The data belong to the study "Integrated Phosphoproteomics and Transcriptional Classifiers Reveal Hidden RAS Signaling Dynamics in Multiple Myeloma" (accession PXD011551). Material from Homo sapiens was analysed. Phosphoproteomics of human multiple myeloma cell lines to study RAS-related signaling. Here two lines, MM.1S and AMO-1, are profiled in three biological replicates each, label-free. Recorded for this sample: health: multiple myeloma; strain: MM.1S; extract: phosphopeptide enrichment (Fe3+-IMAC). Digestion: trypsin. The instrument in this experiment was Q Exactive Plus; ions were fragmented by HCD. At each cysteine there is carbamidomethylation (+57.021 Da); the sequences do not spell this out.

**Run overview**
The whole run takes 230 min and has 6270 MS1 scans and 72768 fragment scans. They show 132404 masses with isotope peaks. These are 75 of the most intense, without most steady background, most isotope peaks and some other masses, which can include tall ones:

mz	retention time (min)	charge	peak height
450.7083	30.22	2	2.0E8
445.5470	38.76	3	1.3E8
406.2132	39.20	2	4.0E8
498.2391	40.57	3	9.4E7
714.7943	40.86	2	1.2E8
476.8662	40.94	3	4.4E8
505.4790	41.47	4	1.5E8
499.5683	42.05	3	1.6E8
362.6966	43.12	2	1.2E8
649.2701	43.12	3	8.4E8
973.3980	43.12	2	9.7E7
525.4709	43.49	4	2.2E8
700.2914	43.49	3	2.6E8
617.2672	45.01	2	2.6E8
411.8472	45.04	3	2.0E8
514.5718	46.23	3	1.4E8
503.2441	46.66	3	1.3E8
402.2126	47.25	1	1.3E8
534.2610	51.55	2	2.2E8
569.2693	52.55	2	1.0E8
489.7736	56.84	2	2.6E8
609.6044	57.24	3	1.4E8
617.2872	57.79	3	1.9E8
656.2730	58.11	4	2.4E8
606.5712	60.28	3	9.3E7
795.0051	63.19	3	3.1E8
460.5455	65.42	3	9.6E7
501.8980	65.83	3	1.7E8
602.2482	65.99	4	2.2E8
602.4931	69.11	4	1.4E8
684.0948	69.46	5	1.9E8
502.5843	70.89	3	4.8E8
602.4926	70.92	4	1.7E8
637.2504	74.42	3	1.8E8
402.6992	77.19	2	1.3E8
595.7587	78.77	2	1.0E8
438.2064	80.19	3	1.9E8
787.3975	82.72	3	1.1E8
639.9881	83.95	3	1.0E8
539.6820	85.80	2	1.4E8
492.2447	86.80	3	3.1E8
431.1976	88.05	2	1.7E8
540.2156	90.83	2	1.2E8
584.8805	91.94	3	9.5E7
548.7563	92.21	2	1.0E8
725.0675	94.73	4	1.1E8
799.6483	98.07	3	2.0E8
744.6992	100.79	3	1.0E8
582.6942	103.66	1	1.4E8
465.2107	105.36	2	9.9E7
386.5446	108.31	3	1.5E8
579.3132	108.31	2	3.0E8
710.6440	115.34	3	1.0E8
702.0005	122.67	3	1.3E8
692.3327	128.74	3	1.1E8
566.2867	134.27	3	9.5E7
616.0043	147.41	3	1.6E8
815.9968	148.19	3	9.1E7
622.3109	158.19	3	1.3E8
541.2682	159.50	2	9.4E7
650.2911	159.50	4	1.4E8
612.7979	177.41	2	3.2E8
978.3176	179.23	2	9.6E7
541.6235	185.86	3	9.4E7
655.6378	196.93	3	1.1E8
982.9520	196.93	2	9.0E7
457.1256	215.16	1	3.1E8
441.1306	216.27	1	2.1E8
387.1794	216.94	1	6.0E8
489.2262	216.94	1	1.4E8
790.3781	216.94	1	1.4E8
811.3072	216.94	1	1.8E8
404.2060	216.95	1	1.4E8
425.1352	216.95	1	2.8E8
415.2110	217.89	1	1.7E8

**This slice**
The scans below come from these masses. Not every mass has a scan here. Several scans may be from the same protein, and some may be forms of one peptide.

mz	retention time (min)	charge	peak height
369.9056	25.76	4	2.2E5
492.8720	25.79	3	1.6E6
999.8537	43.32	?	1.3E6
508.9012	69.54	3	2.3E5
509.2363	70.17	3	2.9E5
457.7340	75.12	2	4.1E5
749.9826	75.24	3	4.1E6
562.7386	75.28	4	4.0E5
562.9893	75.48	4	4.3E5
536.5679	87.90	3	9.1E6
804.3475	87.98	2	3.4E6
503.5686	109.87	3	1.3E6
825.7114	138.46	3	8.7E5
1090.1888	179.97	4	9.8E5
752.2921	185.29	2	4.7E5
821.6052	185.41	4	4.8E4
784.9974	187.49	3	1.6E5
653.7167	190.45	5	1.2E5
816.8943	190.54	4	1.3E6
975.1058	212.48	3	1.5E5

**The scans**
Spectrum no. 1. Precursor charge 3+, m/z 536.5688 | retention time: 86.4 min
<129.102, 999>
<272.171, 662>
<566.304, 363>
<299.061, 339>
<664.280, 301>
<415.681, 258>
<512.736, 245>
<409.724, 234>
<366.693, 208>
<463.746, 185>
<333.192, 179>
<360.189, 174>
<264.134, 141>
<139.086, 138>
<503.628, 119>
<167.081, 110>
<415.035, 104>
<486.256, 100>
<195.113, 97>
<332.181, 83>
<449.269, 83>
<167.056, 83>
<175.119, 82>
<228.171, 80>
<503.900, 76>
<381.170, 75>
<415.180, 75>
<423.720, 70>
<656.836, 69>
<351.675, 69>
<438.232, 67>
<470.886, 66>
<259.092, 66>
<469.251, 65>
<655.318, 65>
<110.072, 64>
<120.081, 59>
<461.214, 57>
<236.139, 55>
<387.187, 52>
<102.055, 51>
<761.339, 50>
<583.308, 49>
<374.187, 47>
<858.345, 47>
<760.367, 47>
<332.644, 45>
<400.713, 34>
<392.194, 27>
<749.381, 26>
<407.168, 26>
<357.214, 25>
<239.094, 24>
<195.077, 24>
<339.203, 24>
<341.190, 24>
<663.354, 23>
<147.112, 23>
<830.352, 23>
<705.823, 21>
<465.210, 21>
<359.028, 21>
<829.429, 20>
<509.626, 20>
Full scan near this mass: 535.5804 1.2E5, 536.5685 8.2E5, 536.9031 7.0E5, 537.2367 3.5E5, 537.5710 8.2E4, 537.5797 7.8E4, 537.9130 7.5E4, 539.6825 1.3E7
What it could be:
1. VKEEPPS[Phospho]PPQS[Phospho]PR (prob. 99%)
Ion assignments: E immonium (102.06) | y1 (175.12) | b2 (228.17) | y2 (272.17) | y6-H3PO4++ (332.18) | y5++ (332.64) | b3-H2O (339.20) | y3-H3PO4 (341.19) | b3 (357.21) | y6++ (381.17) | internal KEE (387.19) | b7-H2O++ (415.18) | y7-H3PO4++ (415.68) | b8-H3PO4++ (423.72) | y4-H3PO4 (469.25) | b4 (486.26) | y9-H3PO4++ (512.74) | y5-H3PO4 (566.30) | b5 (583.31) | y6-H3PO4 (663.35) | y5 (664.28) | y12-H3PO4++ (705.82) | b7-H3PO4 (749.38) | y6 (761.34) | y7-H3PO4 (830.35)

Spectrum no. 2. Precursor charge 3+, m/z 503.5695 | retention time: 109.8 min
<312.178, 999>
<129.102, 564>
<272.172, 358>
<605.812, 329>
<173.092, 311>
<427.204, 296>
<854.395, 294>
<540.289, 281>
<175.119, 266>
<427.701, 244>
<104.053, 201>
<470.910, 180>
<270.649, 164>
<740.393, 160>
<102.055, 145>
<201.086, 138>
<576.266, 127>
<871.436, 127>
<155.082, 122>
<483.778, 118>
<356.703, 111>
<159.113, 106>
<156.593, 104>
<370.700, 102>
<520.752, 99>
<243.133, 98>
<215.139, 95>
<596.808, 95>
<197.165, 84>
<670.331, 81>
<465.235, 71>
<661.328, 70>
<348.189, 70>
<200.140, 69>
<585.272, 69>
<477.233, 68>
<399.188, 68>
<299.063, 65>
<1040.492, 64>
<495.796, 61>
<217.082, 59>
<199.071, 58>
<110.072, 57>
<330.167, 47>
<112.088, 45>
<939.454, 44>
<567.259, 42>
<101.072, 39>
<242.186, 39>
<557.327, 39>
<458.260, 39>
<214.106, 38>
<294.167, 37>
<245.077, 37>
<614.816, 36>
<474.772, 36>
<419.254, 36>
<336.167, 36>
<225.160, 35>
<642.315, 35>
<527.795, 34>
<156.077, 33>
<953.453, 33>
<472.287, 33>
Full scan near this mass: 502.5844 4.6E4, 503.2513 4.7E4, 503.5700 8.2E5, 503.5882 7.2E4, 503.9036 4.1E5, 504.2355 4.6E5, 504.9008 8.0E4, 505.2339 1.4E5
What it could be:
1. KLESVGS[Phospho]GMLDHR (prob. 99%)
Ion assignments: E immonium (102.06) | M immonium (104.05) | H immonium (110.07) | R-NH3 immonium (112.09) | y2++ (156.59) | y1 (175.12) | internal ES-H2O (199.07) | y3++ (214.11) | internal LE-CO (215.14) | internal ES (217.08) | b2-NH3 (225.16) | b2 (242.19) | internal LE (243.13) | y4++ (270.65) | y2-H2O (294.17) | y2 (312.18) | internal LES (330.17) | y5++ (336.17) | b8-H3PO4++ (370.70) | y7-H3PO4++ (399.19) | y3 (427.20) | y8-H3PO4++ (427.70) | b4 (458.26) | parent-H3PO4+++ (470.91) | y9-H3PO4++ (477.23) | y10-H3PO4++ (520.75) | y4 (540.29) | b5 (557.33) | y11-H3PO4++ (585.27) | b8-H3PO4 (740.39) | y8-H3PO4 (854.40) | b9-H3PO4 (871.44) | y10-H3PO4 (1040.49)

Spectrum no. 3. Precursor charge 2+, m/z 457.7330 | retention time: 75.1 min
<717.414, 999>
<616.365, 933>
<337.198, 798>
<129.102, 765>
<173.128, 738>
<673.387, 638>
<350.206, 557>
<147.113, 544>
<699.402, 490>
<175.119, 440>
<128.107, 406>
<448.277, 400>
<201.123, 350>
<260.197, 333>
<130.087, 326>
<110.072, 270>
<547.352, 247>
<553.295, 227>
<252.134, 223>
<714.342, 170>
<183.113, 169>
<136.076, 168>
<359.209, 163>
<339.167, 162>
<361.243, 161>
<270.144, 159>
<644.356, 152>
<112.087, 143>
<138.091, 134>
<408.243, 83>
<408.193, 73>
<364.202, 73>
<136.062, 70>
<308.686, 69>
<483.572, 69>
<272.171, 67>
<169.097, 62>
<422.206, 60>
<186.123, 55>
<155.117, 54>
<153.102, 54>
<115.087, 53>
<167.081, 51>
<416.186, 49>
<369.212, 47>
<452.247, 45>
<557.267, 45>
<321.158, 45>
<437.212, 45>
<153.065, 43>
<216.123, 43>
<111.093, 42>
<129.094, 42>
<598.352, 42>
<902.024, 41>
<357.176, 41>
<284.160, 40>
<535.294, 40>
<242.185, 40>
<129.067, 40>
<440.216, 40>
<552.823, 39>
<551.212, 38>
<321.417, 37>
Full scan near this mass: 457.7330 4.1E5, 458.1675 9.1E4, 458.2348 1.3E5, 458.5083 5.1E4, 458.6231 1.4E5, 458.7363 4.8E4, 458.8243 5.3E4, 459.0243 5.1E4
What it could be:
1. VTS[Phospho]VSTLK (prob. 99%)
Ion assignments: y1-H2O (129.10) | y1-NH3 (130.09) | y1 (147.11) | a2 (173.13) | b2-H2O (183.11) | b2 (201.12) | y2-H2O (242.19) | y2 (260.20) | b3-H3PO4 (270.14) | y6-H3PO4++ (308.69) | y7-H3PO4++ (359.21) | y3 (361.24) | b4-H3PO4 (369.21) | y4 (448.28) | y6-H3PO4 (616.37) | y6 (714.34) | y7-H3PO4 (717.41)

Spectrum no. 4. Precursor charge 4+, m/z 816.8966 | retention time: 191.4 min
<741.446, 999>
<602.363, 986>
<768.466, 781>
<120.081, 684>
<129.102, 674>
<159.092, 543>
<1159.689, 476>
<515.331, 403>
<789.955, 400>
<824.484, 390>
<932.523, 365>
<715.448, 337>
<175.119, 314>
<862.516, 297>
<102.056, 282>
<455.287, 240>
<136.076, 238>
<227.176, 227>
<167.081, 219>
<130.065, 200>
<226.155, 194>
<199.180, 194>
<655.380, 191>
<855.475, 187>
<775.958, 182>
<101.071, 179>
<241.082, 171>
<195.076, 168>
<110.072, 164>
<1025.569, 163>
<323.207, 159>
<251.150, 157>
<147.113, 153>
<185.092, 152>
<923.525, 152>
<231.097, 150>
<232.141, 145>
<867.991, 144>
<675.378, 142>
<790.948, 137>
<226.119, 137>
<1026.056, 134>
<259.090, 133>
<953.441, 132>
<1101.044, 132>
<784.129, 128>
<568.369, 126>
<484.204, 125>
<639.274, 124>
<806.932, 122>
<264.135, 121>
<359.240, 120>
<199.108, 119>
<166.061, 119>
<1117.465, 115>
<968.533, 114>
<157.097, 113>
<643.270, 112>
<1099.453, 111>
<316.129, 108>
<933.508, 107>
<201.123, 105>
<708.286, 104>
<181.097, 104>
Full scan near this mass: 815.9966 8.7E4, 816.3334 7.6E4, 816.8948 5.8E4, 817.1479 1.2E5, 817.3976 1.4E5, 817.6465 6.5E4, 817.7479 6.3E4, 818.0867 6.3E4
What it could be:
1. EEKDKDDQEWESPS[Phospho]PPKPTVFISGVIAR (prob. 98%)
Ion assignments: Q immonium (101.07) | a1 (102.06) | F immonium (120.08) | internal GV-CO (129.10) | internal GV (157.10) | W immonium (159.09) | y1 (175.12) | internal PT-H2O (181.10) | b3-H2O++ (185.09) | internal PT (199.11) | internal TV (201.12) | internal PK (226.16) | a2 (231.10) | b2-H2O (241.08) | b2 (259.09) | internal EW (316.13) | internal PPK (323.21) | y3 (359.24) | b4-H2O (484.20) | y5 (515.33) | y6 (602.36) | b10-H2O++ (643.27) | b11-NH3++ (708.29) | y7 (715.45) | y14++ (741.45) | y15-H3PO4++ (775.96) | y16-H3PO4++ (824.48) | y8 (862.52) | y18-H3PO4++ (932.52) | y19-H3PO4++ (1025.57) | b9-H2O (1099.45) | b9 (1117.47) | y11 (1159.69)

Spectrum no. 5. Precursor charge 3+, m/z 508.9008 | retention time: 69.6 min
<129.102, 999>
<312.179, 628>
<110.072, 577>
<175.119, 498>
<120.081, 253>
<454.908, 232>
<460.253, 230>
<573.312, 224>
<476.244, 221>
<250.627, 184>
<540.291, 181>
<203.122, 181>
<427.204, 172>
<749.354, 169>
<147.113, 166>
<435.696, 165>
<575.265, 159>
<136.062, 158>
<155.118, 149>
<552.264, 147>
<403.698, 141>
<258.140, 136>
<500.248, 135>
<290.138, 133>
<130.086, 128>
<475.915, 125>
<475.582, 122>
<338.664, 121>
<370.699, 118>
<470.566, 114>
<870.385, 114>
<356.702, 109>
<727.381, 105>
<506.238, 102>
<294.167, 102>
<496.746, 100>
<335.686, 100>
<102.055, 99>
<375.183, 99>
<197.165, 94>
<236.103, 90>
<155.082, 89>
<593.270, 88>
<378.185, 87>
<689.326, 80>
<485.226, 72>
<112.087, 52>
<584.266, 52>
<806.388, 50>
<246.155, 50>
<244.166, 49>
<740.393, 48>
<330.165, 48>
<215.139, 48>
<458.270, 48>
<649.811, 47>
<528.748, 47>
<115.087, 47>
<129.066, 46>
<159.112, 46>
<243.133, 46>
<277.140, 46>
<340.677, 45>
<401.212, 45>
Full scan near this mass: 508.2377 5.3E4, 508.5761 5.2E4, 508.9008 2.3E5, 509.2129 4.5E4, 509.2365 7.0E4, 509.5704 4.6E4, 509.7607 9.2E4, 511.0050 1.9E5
Relative to scan 2, the neutral mass is about 15.99 Da heavier. Shared peaks include that scan's b4, y1, y2, y3 and y4.
What it could be:
1. KLESVGS[Phospho]GM[Oxidation]LDHR (prob. 98%)
Ion assignments: E immonium (102.06) | H immonium (110.07) | R-NH3 immonium (112.09) | y1 (175.12) | y2-H2O (294.17) | y2 (312.18) | internal LES (330.17) | b8-H3PO4++ (370.70) | y3 (427.20) | y8-H3PO4++ (435.70) | b4 (458.27) | parent-H3PO4+++ (476.24) | y9-H3PO4++ (485.23) | y10-H3PO4++ (528.75) | y4 (540.29) | y11-H3PO4++ (593.27) | y12-H3PO4++ (649.81) | b8-H3PO4 (740.39) | y8-H3PO4 (870.39)

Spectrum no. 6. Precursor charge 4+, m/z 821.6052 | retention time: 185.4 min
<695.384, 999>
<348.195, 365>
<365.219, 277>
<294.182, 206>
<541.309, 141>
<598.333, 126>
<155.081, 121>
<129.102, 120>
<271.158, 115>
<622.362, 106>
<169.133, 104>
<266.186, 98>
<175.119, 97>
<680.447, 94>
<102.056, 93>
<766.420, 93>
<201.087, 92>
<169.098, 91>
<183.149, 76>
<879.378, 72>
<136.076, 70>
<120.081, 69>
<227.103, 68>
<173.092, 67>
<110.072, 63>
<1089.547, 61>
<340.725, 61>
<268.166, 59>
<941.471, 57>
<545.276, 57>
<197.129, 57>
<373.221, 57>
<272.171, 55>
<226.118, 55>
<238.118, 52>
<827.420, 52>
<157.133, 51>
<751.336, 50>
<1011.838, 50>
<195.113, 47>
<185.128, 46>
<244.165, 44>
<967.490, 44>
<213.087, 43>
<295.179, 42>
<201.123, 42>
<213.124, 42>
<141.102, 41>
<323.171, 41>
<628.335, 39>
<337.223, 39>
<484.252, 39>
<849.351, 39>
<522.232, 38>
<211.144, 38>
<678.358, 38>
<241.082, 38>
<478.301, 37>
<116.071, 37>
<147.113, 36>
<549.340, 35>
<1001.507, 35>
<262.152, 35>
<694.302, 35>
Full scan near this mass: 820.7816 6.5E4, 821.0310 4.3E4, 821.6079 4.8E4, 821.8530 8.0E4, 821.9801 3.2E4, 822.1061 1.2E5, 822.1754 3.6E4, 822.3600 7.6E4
What it could be:
1. AEPAS[Phospho]PDS[Phospho]PKGSS[Phospho]ETETEPPVALAPGPAPTR (prob. 20%)
2. AEPAS[Phospho]PDS[Phospho]PKGS[Phospho]SETETEPPVALAPGPAPTR (prob. 20%)
3. AEPAS[Phospho]PDS[Phospho]PKGSSETET[Phospho]EPPVALAPGPAPTR (prob. 10%)
4. AEPAS[Phospho]PDS[Phospho]PKGSSET[Phospho]ETEPPVALAPGPAPTR (prob. 10%)
Ion assignments, assuming the first: E immonium (102.06) | internal PA-CO (141.10) | internal PG (155.08) | internal AL-CO (157.13) | internal PA (169.10) | internal PV-CO (169.13) | a2 (173.09) | y1 (175.12) | internal AL (185.13) | internal PP (195.11) | internal PV (197.13) | b2 (201.09) | internal PD (213.09) | internal APG (226.12) | internal EP (227.10) | y5-H2O++ (262.15) | internal PVA (268.17) | y5++ (271.16) | internal PPV (294.18) | internal APGP (323.17) | y7++ (348.20) | internal PPVA (365.22) | y3 (373.22) | internal PPVAL (478.30) | y5 (541.31) | internal PPVALA (549.34) | y6 (598.33) | y13++ (622.36) | y7-NH3 (678.36) | y7 (695.38) | y8 (766.42) | b18-H2O++ (1011.84)

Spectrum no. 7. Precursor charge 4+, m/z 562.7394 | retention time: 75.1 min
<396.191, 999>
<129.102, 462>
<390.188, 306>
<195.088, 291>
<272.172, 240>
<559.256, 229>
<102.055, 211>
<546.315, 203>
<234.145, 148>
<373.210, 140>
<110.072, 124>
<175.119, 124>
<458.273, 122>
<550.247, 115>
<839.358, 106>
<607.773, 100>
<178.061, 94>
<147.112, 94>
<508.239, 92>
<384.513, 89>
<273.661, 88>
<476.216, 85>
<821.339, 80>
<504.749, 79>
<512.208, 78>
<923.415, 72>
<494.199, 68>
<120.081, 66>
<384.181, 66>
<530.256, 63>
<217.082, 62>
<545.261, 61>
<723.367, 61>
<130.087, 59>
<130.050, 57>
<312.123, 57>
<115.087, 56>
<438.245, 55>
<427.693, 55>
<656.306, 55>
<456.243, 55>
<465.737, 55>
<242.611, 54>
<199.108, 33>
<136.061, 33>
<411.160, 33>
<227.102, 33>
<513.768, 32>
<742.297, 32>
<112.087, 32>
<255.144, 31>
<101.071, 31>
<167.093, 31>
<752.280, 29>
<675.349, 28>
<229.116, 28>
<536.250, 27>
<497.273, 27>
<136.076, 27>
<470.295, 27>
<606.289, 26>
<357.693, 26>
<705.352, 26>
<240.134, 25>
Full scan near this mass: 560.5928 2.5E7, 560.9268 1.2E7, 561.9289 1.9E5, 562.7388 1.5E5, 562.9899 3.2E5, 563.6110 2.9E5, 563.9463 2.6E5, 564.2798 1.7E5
What it could be:
1. GHTDTEGRPPS[Phospho]PPPTST[Phospho]PEK (prob. 85%)
2. GHTDTEGRPPS[Phospho]PPPTS[Phospho]TPEK (prob. 5%)
Ion assignments, assuming the first: E immonium (102.06) | H immonium (110.07) | R-NH3 immonium (112.09) | y1-H2O (129.10) | y1-NH3 (130.09) | y1 (147.11) | a2 (167.09) | b2 (195.09) | b6-H2O++ (312.12) | y3 (373.21) | b4 (411.16) | b8++ (427.69) | y4-H3PO4 (456.24) | b9++ (476.22) | b5-H2O (494.20) | b5 (512.21) | b11-H3PO4++ (559.26) | b12-H3PO4++ (607.77) | b13-H3PO4++ (656.31) | y6 (742.30) | y7-H2O (821.34) | y7 (839.36)

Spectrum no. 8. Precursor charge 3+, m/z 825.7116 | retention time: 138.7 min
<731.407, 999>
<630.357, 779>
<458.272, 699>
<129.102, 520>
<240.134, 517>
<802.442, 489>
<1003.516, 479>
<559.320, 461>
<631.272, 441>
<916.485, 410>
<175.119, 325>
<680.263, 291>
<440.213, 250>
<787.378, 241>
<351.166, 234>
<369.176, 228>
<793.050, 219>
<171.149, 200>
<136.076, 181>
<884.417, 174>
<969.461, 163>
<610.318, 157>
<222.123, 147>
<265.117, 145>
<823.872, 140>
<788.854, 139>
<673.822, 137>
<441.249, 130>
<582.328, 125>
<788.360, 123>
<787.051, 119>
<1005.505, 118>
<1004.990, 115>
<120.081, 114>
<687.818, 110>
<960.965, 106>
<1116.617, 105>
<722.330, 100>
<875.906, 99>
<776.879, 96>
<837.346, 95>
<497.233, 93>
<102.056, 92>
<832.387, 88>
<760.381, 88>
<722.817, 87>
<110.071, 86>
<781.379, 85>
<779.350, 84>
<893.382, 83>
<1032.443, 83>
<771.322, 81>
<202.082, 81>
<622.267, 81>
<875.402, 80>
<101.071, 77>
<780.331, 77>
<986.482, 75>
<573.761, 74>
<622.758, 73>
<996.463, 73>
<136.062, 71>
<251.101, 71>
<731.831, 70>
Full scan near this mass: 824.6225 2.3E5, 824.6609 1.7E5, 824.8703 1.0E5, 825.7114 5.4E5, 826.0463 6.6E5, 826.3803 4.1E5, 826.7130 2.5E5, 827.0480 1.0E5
What it could be:
1. [Gln->pyro-Glu]-QKEAGLSQS[Phospho]HDDLSNATATPSVR (prob. 70%)
2. [Gln->pyro-Glu]-QKEAGLS[Phospho]QSHDDLSNATATPSVR (prob. 30%)
Ion assignments, assuming the first: Q immonium (101.07) | E immonium (102.06) | H immonium (110.07) | y1 (175.12) | internal SN (202.08) | b2-H2O (222.12) | b2 (240.13) | b3-H2O (351.17) | b3 (369.18) | b4 (440.21) | y4-NH3 (441.25) | y4 (458.27) | b5 (497.23) | y5 (559.32) | b11-H3PO4++ (573.76) | a6 (582.33) | b6 (610.32) | b11++ (622.76) | y6 (630.36) | b12-H3PO4++ (631.27) | b12++ (680.26) | b13-H3PO4++ (687.82) | y7 (731.41) | b14-H2O++ (771.32) | y15-H3PO4++ (776.88) | b14++ (780.33) | b15-H3PO4++ (788.36) | b15-H3PO4++ iso1 (788.85) | parent-H3PO4+++ (793.05) | y8 (802.44) | b16-H3PO4++ (823.87) | b15++ (837.35) | y17-H3PO4++ (884.42) | y9 (916.49) | y19-H3PO4++ (969.46) | y10-NH3 (986.48) | y10 (1003.52) | y20-H3PO4++ (1004.99)

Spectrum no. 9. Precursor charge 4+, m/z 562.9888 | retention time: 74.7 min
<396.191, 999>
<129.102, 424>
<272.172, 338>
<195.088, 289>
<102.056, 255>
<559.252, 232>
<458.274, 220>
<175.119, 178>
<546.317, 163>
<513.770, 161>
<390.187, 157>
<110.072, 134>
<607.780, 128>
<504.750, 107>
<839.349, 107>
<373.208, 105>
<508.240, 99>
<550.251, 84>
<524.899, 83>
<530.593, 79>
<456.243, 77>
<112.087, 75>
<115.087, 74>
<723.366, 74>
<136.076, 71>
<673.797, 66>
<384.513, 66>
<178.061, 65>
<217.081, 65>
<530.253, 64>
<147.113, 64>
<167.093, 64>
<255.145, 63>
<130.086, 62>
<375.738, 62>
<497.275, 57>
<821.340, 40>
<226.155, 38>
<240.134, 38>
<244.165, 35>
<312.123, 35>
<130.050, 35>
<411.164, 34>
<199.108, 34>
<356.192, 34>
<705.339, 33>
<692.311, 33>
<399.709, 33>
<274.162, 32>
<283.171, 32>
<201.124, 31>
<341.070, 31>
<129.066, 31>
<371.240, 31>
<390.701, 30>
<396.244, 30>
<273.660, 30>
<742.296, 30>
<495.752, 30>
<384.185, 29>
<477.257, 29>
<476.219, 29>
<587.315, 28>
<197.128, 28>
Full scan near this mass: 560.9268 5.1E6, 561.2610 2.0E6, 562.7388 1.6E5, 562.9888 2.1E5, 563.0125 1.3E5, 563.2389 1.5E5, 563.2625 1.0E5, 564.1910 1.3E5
What it could be:
1. GHTDTEGRPPS[Phospho]PPPTST[Phospho]PEK as its M+1 isotope (prob. 80%)
2. GHTDTEGRPPS[Phospho]PPPTS[Phospho]TPEK as its M+1 isotope (prob. 5%)
Ion assignments, assuming the first: E immonium (102.06) | H immonium (110.07) | R-NH3 immonium (112.09) | y1-H2O (129.10) | y1-NH3 (130.09) | y1 (147.11) | a2 (167.09) | b2 (195.09) | b6-H2O++ (312.12) | y3 (373.21) | b4 (411.16) | y4-H3PO4 (456.24) | b9++ (476.22) | b11-H3PO4++ (559.25) | b12-H3PO4++ (607.78) | y6 (742.30) | y7-H2O (821.34) | y7 (839.35)

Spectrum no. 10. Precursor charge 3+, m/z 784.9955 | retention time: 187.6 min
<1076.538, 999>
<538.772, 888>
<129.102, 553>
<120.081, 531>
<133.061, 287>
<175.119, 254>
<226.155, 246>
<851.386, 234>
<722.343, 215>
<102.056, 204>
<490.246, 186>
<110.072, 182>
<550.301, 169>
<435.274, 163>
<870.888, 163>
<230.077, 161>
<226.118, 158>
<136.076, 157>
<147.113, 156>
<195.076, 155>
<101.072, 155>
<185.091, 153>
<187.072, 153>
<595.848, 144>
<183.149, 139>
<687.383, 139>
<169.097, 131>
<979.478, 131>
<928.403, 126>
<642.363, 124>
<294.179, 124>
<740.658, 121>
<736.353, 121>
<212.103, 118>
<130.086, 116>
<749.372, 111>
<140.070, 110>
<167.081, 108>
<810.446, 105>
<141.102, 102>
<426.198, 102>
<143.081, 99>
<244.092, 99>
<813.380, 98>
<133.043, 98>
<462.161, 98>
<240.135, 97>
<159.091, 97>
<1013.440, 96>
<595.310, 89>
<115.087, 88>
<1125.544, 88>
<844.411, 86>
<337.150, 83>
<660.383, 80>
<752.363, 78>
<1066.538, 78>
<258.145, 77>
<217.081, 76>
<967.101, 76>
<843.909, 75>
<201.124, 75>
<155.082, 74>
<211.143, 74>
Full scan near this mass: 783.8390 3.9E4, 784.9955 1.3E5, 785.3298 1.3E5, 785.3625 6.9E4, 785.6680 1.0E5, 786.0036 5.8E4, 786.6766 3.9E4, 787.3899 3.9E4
What it could be:
1. QTS[Phospho]TDDECFIPKEGDDFLR (prob. 50%)
2. QTST[Phospho]DDECFIPKEGDDFLR (prob. 25%)
3. QT[Phospho]STDDECFIPKEGDDFLR (prob. 20%)
Ion assignments, assuming the first: a1 (101.07) | E immonium (102.06) | F immonium (120.08) | C(cam) immonium (133.04) | y1 (175.12) | internal IP-CO (183.15) | internal EG (187.07) | internal IP (211.14) | b2-H2O (212.10) | internal TD (217.08) | internal PK (226.16) | internal KE-H2O (240.14) | internal KE (258.15) | y7++ (426.20) | y3 (435.27) | y8++ (490.25) | y9++ (538.77) | y4 (550.30) | y10++ (595.31) | y6 (722.34) | y13++ (813.38) | y7 (851.39) | y14++ (870.89) | y15++ (928.40) | y8 (979.48) | y17-H3PO4++ (1013.44) | y9 (1076.54)

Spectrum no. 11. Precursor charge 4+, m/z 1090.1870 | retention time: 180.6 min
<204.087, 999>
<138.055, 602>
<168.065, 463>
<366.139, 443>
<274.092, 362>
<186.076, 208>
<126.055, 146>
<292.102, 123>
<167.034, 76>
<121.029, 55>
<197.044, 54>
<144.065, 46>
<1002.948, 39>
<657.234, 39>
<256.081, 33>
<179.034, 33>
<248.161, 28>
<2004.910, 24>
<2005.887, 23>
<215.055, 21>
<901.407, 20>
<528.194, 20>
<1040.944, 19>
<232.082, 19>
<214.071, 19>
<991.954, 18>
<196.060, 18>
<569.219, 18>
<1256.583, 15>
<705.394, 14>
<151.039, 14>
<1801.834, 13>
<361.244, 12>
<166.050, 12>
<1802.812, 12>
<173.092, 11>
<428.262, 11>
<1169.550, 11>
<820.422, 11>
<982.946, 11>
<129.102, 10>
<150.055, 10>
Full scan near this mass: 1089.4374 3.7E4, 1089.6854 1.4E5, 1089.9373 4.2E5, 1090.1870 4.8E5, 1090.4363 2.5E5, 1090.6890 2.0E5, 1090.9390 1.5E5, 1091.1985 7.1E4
What it could be:
1. TAVNCSSDFDACLITK carrying about 2556 Da of N-glycan of unsettled composition (prob. 90%)
Ion assignments: y1-H2O (129.10) | HexNAc fragment (138.06) | HexNAc fragment (144.07) | HexNAc-2H2O (168.07) | b2 (173.09) | HexNAc-H2O (186.08) | HexNAc (204.09) | y2 (248.16) | y3 (361.24) | HexHexNAc (366.14) | Hex2HexNAc (528.19) | y6 (705.39) | y7 (820.42) | Y0++ (901.41) | Y1++ (1002.95) | y10 (1169.55) | y11 (1256.58)

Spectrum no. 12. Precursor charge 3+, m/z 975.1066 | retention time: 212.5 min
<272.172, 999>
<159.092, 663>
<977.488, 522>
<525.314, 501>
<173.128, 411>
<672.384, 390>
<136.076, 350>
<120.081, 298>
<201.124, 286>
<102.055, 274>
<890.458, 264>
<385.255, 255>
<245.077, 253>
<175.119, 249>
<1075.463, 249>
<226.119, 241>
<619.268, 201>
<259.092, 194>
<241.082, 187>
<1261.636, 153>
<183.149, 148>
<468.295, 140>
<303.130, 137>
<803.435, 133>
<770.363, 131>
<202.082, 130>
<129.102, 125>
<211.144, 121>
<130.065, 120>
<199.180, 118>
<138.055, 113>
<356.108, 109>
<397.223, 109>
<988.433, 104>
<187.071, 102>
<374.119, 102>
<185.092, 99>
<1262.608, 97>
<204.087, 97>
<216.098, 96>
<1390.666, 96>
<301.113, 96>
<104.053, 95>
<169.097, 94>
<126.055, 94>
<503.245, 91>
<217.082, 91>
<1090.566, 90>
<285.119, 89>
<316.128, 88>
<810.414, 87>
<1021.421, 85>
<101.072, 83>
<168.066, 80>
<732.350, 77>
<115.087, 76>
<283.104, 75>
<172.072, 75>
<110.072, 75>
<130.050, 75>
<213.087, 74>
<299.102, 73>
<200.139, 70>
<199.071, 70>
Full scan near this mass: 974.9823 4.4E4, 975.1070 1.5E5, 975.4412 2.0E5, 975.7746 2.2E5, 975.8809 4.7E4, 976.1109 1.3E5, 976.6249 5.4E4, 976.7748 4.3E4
What it could be:
1. SISNTSSGSMSPLWEGNLSSMFGT[Phospho]LPR (prob. 99%)
Ion assignments: E immonium (102.06) | M immonium (104.05) | F immonium (120.08) | W immonium (159.09) | internal GN (172.07) | a2 (173.13) | y1 (175.12) | internal PL-CO (183.15) | internal SP (185.09) | internal EG (187.07) | b2 (201.12) | internal SN (202.08) | internal PL (211.14) | internal NT (216.10) | y2 (272.17) | internal EGN-H2O (283.10) | internal SNT-H2O (285.12) | internal EGN (301.11) | internal SNT (303.13) | internal WE (316.13) | y3 (385.26) | internal PLW (397.22) | y4-H3PO4 (468.30) | b5 (503.25) | y5-H3PO4 (525.31) | y6-H3PO4 (672.38) | y6 (770.36) | y8-H3PO4 (890.46) | y9-H3PO4 (977.49) | y8 (988.43) | b11-H2O (1021.42) | y9 (1075.46) | y10-H3PO4 (1090.57) | y12-H3PO4 (1261.64) | y13-H3PO4 (1390.67)

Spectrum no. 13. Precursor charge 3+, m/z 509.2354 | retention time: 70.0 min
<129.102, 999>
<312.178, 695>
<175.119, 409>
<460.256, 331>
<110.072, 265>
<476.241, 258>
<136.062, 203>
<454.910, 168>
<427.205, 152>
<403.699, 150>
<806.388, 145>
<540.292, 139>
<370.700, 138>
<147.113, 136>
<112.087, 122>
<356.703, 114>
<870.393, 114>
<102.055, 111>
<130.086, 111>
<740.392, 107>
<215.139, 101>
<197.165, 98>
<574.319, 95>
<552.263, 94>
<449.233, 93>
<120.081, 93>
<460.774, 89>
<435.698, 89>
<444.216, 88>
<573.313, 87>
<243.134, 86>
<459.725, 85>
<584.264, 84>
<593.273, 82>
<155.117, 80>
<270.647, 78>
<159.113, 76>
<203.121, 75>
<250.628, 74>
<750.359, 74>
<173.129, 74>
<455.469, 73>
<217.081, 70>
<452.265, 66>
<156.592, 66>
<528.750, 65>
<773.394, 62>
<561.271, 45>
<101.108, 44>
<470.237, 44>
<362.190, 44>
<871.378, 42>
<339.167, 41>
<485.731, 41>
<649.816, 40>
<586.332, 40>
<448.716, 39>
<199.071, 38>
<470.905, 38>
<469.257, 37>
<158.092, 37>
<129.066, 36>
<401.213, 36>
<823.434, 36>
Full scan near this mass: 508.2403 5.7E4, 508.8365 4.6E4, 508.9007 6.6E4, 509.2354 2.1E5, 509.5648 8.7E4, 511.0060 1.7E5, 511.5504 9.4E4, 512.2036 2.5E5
What it could be:
1. KLESVGS[Phospho]GM[Oxidation]LDHR as its M+1 isotope (prob. 95%)
Ion assignments: a1 (101.11) | E immonium (102.06) | H immonium (110.07) | R-NH3 immonium (112.09) | y2++ (156.59) | y1-NH3 (158.09) | y1 (175.12) | y4++ (270.65) | y2 (312.18) | b8-H3PO4++ (370.70) | y3 (427.21) | y8-H3PO4++ (435.70) | b9-H3PO4++ (444.22) | parent-H3PO4+++ (476.24) | y10-H3PO4++ (528.75) | y4 (540.29) | y11-H3PO4++ (593.27) | y12-H3PO4++ (649.82) | b8-H3PO4 (740.39) | y8-H3PO4 (870.39)

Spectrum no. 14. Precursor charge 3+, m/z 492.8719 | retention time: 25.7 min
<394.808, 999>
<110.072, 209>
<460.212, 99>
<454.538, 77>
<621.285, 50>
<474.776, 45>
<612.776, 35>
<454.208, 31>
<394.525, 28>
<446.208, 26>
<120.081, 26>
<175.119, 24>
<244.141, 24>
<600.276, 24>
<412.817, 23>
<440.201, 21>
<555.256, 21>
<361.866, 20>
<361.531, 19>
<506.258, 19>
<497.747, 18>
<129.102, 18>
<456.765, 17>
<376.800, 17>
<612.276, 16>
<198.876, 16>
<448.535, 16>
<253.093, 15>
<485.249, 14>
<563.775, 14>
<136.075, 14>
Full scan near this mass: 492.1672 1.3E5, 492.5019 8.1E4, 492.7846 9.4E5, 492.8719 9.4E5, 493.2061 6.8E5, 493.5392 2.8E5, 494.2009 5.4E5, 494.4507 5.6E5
What it could be:
1. HDDYYRERS[Phospho]R (prob. 99%)
Ion assignments: H immonium (110.07) | Y immonium (136.08) | y1 (175.12) | y2-H3PO4 (244.14) | b2 (253.09) | parent-H3PO4+++ (460.21) | y7-H3PO4++ (506.26) | y7++ (555.26) | y8-H3PO4++ (563.78) | internal YYRE (612.28) | y9-H3PO4++ (621.29)

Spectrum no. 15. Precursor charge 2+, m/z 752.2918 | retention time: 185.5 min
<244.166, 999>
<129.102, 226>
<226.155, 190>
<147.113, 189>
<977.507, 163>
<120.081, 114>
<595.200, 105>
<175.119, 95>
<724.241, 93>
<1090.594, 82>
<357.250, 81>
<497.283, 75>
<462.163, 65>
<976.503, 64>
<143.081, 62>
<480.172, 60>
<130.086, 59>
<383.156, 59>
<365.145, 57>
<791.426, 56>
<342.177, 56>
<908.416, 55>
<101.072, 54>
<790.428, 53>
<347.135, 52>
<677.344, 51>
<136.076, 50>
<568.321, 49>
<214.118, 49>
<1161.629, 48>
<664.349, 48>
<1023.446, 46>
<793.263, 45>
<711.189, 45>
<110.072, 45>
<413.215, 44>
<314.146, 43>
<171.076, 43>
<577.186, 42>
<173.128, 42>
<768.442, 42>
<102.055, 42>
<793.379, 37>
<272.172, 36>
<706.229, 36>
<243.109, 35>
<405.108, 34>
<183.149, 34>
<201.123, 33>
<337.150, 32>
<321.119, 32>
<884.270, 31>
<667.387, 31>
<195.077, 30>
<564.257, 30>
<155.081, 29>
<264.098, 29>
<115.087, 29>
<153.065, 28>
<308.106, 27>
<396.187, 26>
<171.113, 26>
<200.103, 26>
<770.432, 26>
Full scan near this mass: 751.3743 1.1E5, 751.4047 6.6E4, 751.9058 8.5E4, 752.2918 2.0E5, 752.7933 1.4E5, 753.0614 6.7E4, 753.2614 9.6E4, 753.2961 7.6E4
What it could be:
1. [Gln->pyro-Glu]-QT[Phospho]STDDECFIPK (prob. 40%)
2. [Gln->pyro-Glu]-QTS[Phospho]TDDECFIPK (prob. 35%)
3. [Gln->pyro-Glu]-QTST[Phospho]DDECFIPK (prob. 25%)
Ion assignments, assuming the first: Q immonium (101.07) | E immonium (102.06) | F immonium (120.08) | y1-H2O (129.10) | y1-NH3 (130.09) | y1 (147.11) | b2-H3PO4 (195.08) | y2-H2O (226.16) | y2 (244.17) | y3 (357.25) | b4-H3PO4 (383.16) | internal DEC (405.11) | y5 (664.35) | b6 (711.19) | y7 (908.42) | y8 (1023.45)

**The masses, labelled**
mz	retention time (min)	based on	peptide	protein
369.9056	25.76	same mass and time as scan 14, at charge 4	HDDYYRERS[Phospho]R	CPSF6
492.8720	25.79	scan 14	HDDYYRERS[Phospho]R	CPSF6
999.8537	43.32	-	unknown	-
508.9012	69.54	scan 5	KLESVGS[Phospho]GM[Oxidation]LDHR	APBA2
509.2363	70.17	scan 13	KLESVGS[Phospho]GM[Oxidation]LDHR as its M+1 isotope	APBA2
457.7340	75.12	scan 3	VTS[Phospho]VSTLK	HSF1
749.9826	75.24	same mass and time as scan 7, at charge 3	GHTDTEGRPPS[Phospho]PPPTST[Phospho]PEK (site uncertain)	HSF1
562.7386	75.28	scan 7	GHTDTEGRPPS[Phospho]PPPTST[Phospho]PEK (site uncertain)	HSF1
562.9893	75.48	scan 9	GHTDTEGRPPS[Phospho]PPPTST[Phospho]PEK as its M+1 isotope (site uncertain)	HSF1
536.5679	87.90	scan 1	VKEEPPS[Phospho]PPQS[Phospho]PR	HSF1
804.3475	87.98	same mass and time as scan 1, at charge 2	VKEEPPS[Phospho]PPQS[Phospho]PR	HSF1
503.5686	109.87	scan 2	KLESVGS[Phospho]GMLDHR	APBA2
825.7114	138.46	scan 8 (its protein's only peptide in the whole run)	[Gln->pyro-Glu]-QKEAGLSQS[Phospho]HDDLSNATATPSVR (site uncertain)	C2CD2L (rests on one peptide)
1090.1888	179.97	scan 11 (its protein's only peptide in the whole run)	TAVNCSSDFDACLITK, glycosylated (about 2556 Da of glycan, composition uncertain)	CD59 (rests on one peptide)
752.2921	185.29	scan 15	[Gln->pyro-Glu]-QT[Phospho]STDDECFIPK (site uncertain)	CYTIP
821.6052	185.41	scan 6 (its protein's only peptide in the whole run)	AEPAS[Phospho]PDS[Phospho]PKGSS[Phospho]ETETEPPVALAPGPAPTR (only a guess)	ESRRA, if the peptide is right (rests on one peptide)
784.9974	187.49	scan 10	QTS[Phospho]TDDECFIPKEGDDFLR (site uncertain)	CYTIP
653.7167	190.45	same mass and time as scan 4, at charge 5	EEKDKDDQEWESPS[Phospho]PPKPTVFISGVIAR	DAP
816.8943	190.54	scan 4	EEKDKDDQEWESPS[Phospho]PPKPTVFISGVIAR	DAP
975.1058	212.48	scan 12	SISNTSSGSMSPLWEGNLSSMFGT[Phospho]LPR	CYTIP

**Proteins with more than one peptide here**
- Scans 1, 3, 7 and 9: 3 peptides of Heat shock factor protein 1 (HSF1, Q00613). These scans cover residues 119-126, 297-309 and 353-372 of its 529 residues.
- Scans 10, 12 and 15: 3 peptides of Cytohesin-interacting protein (CYTIP, O60759). These scans cover residues 277-295 and 304-330 of its 359 residues.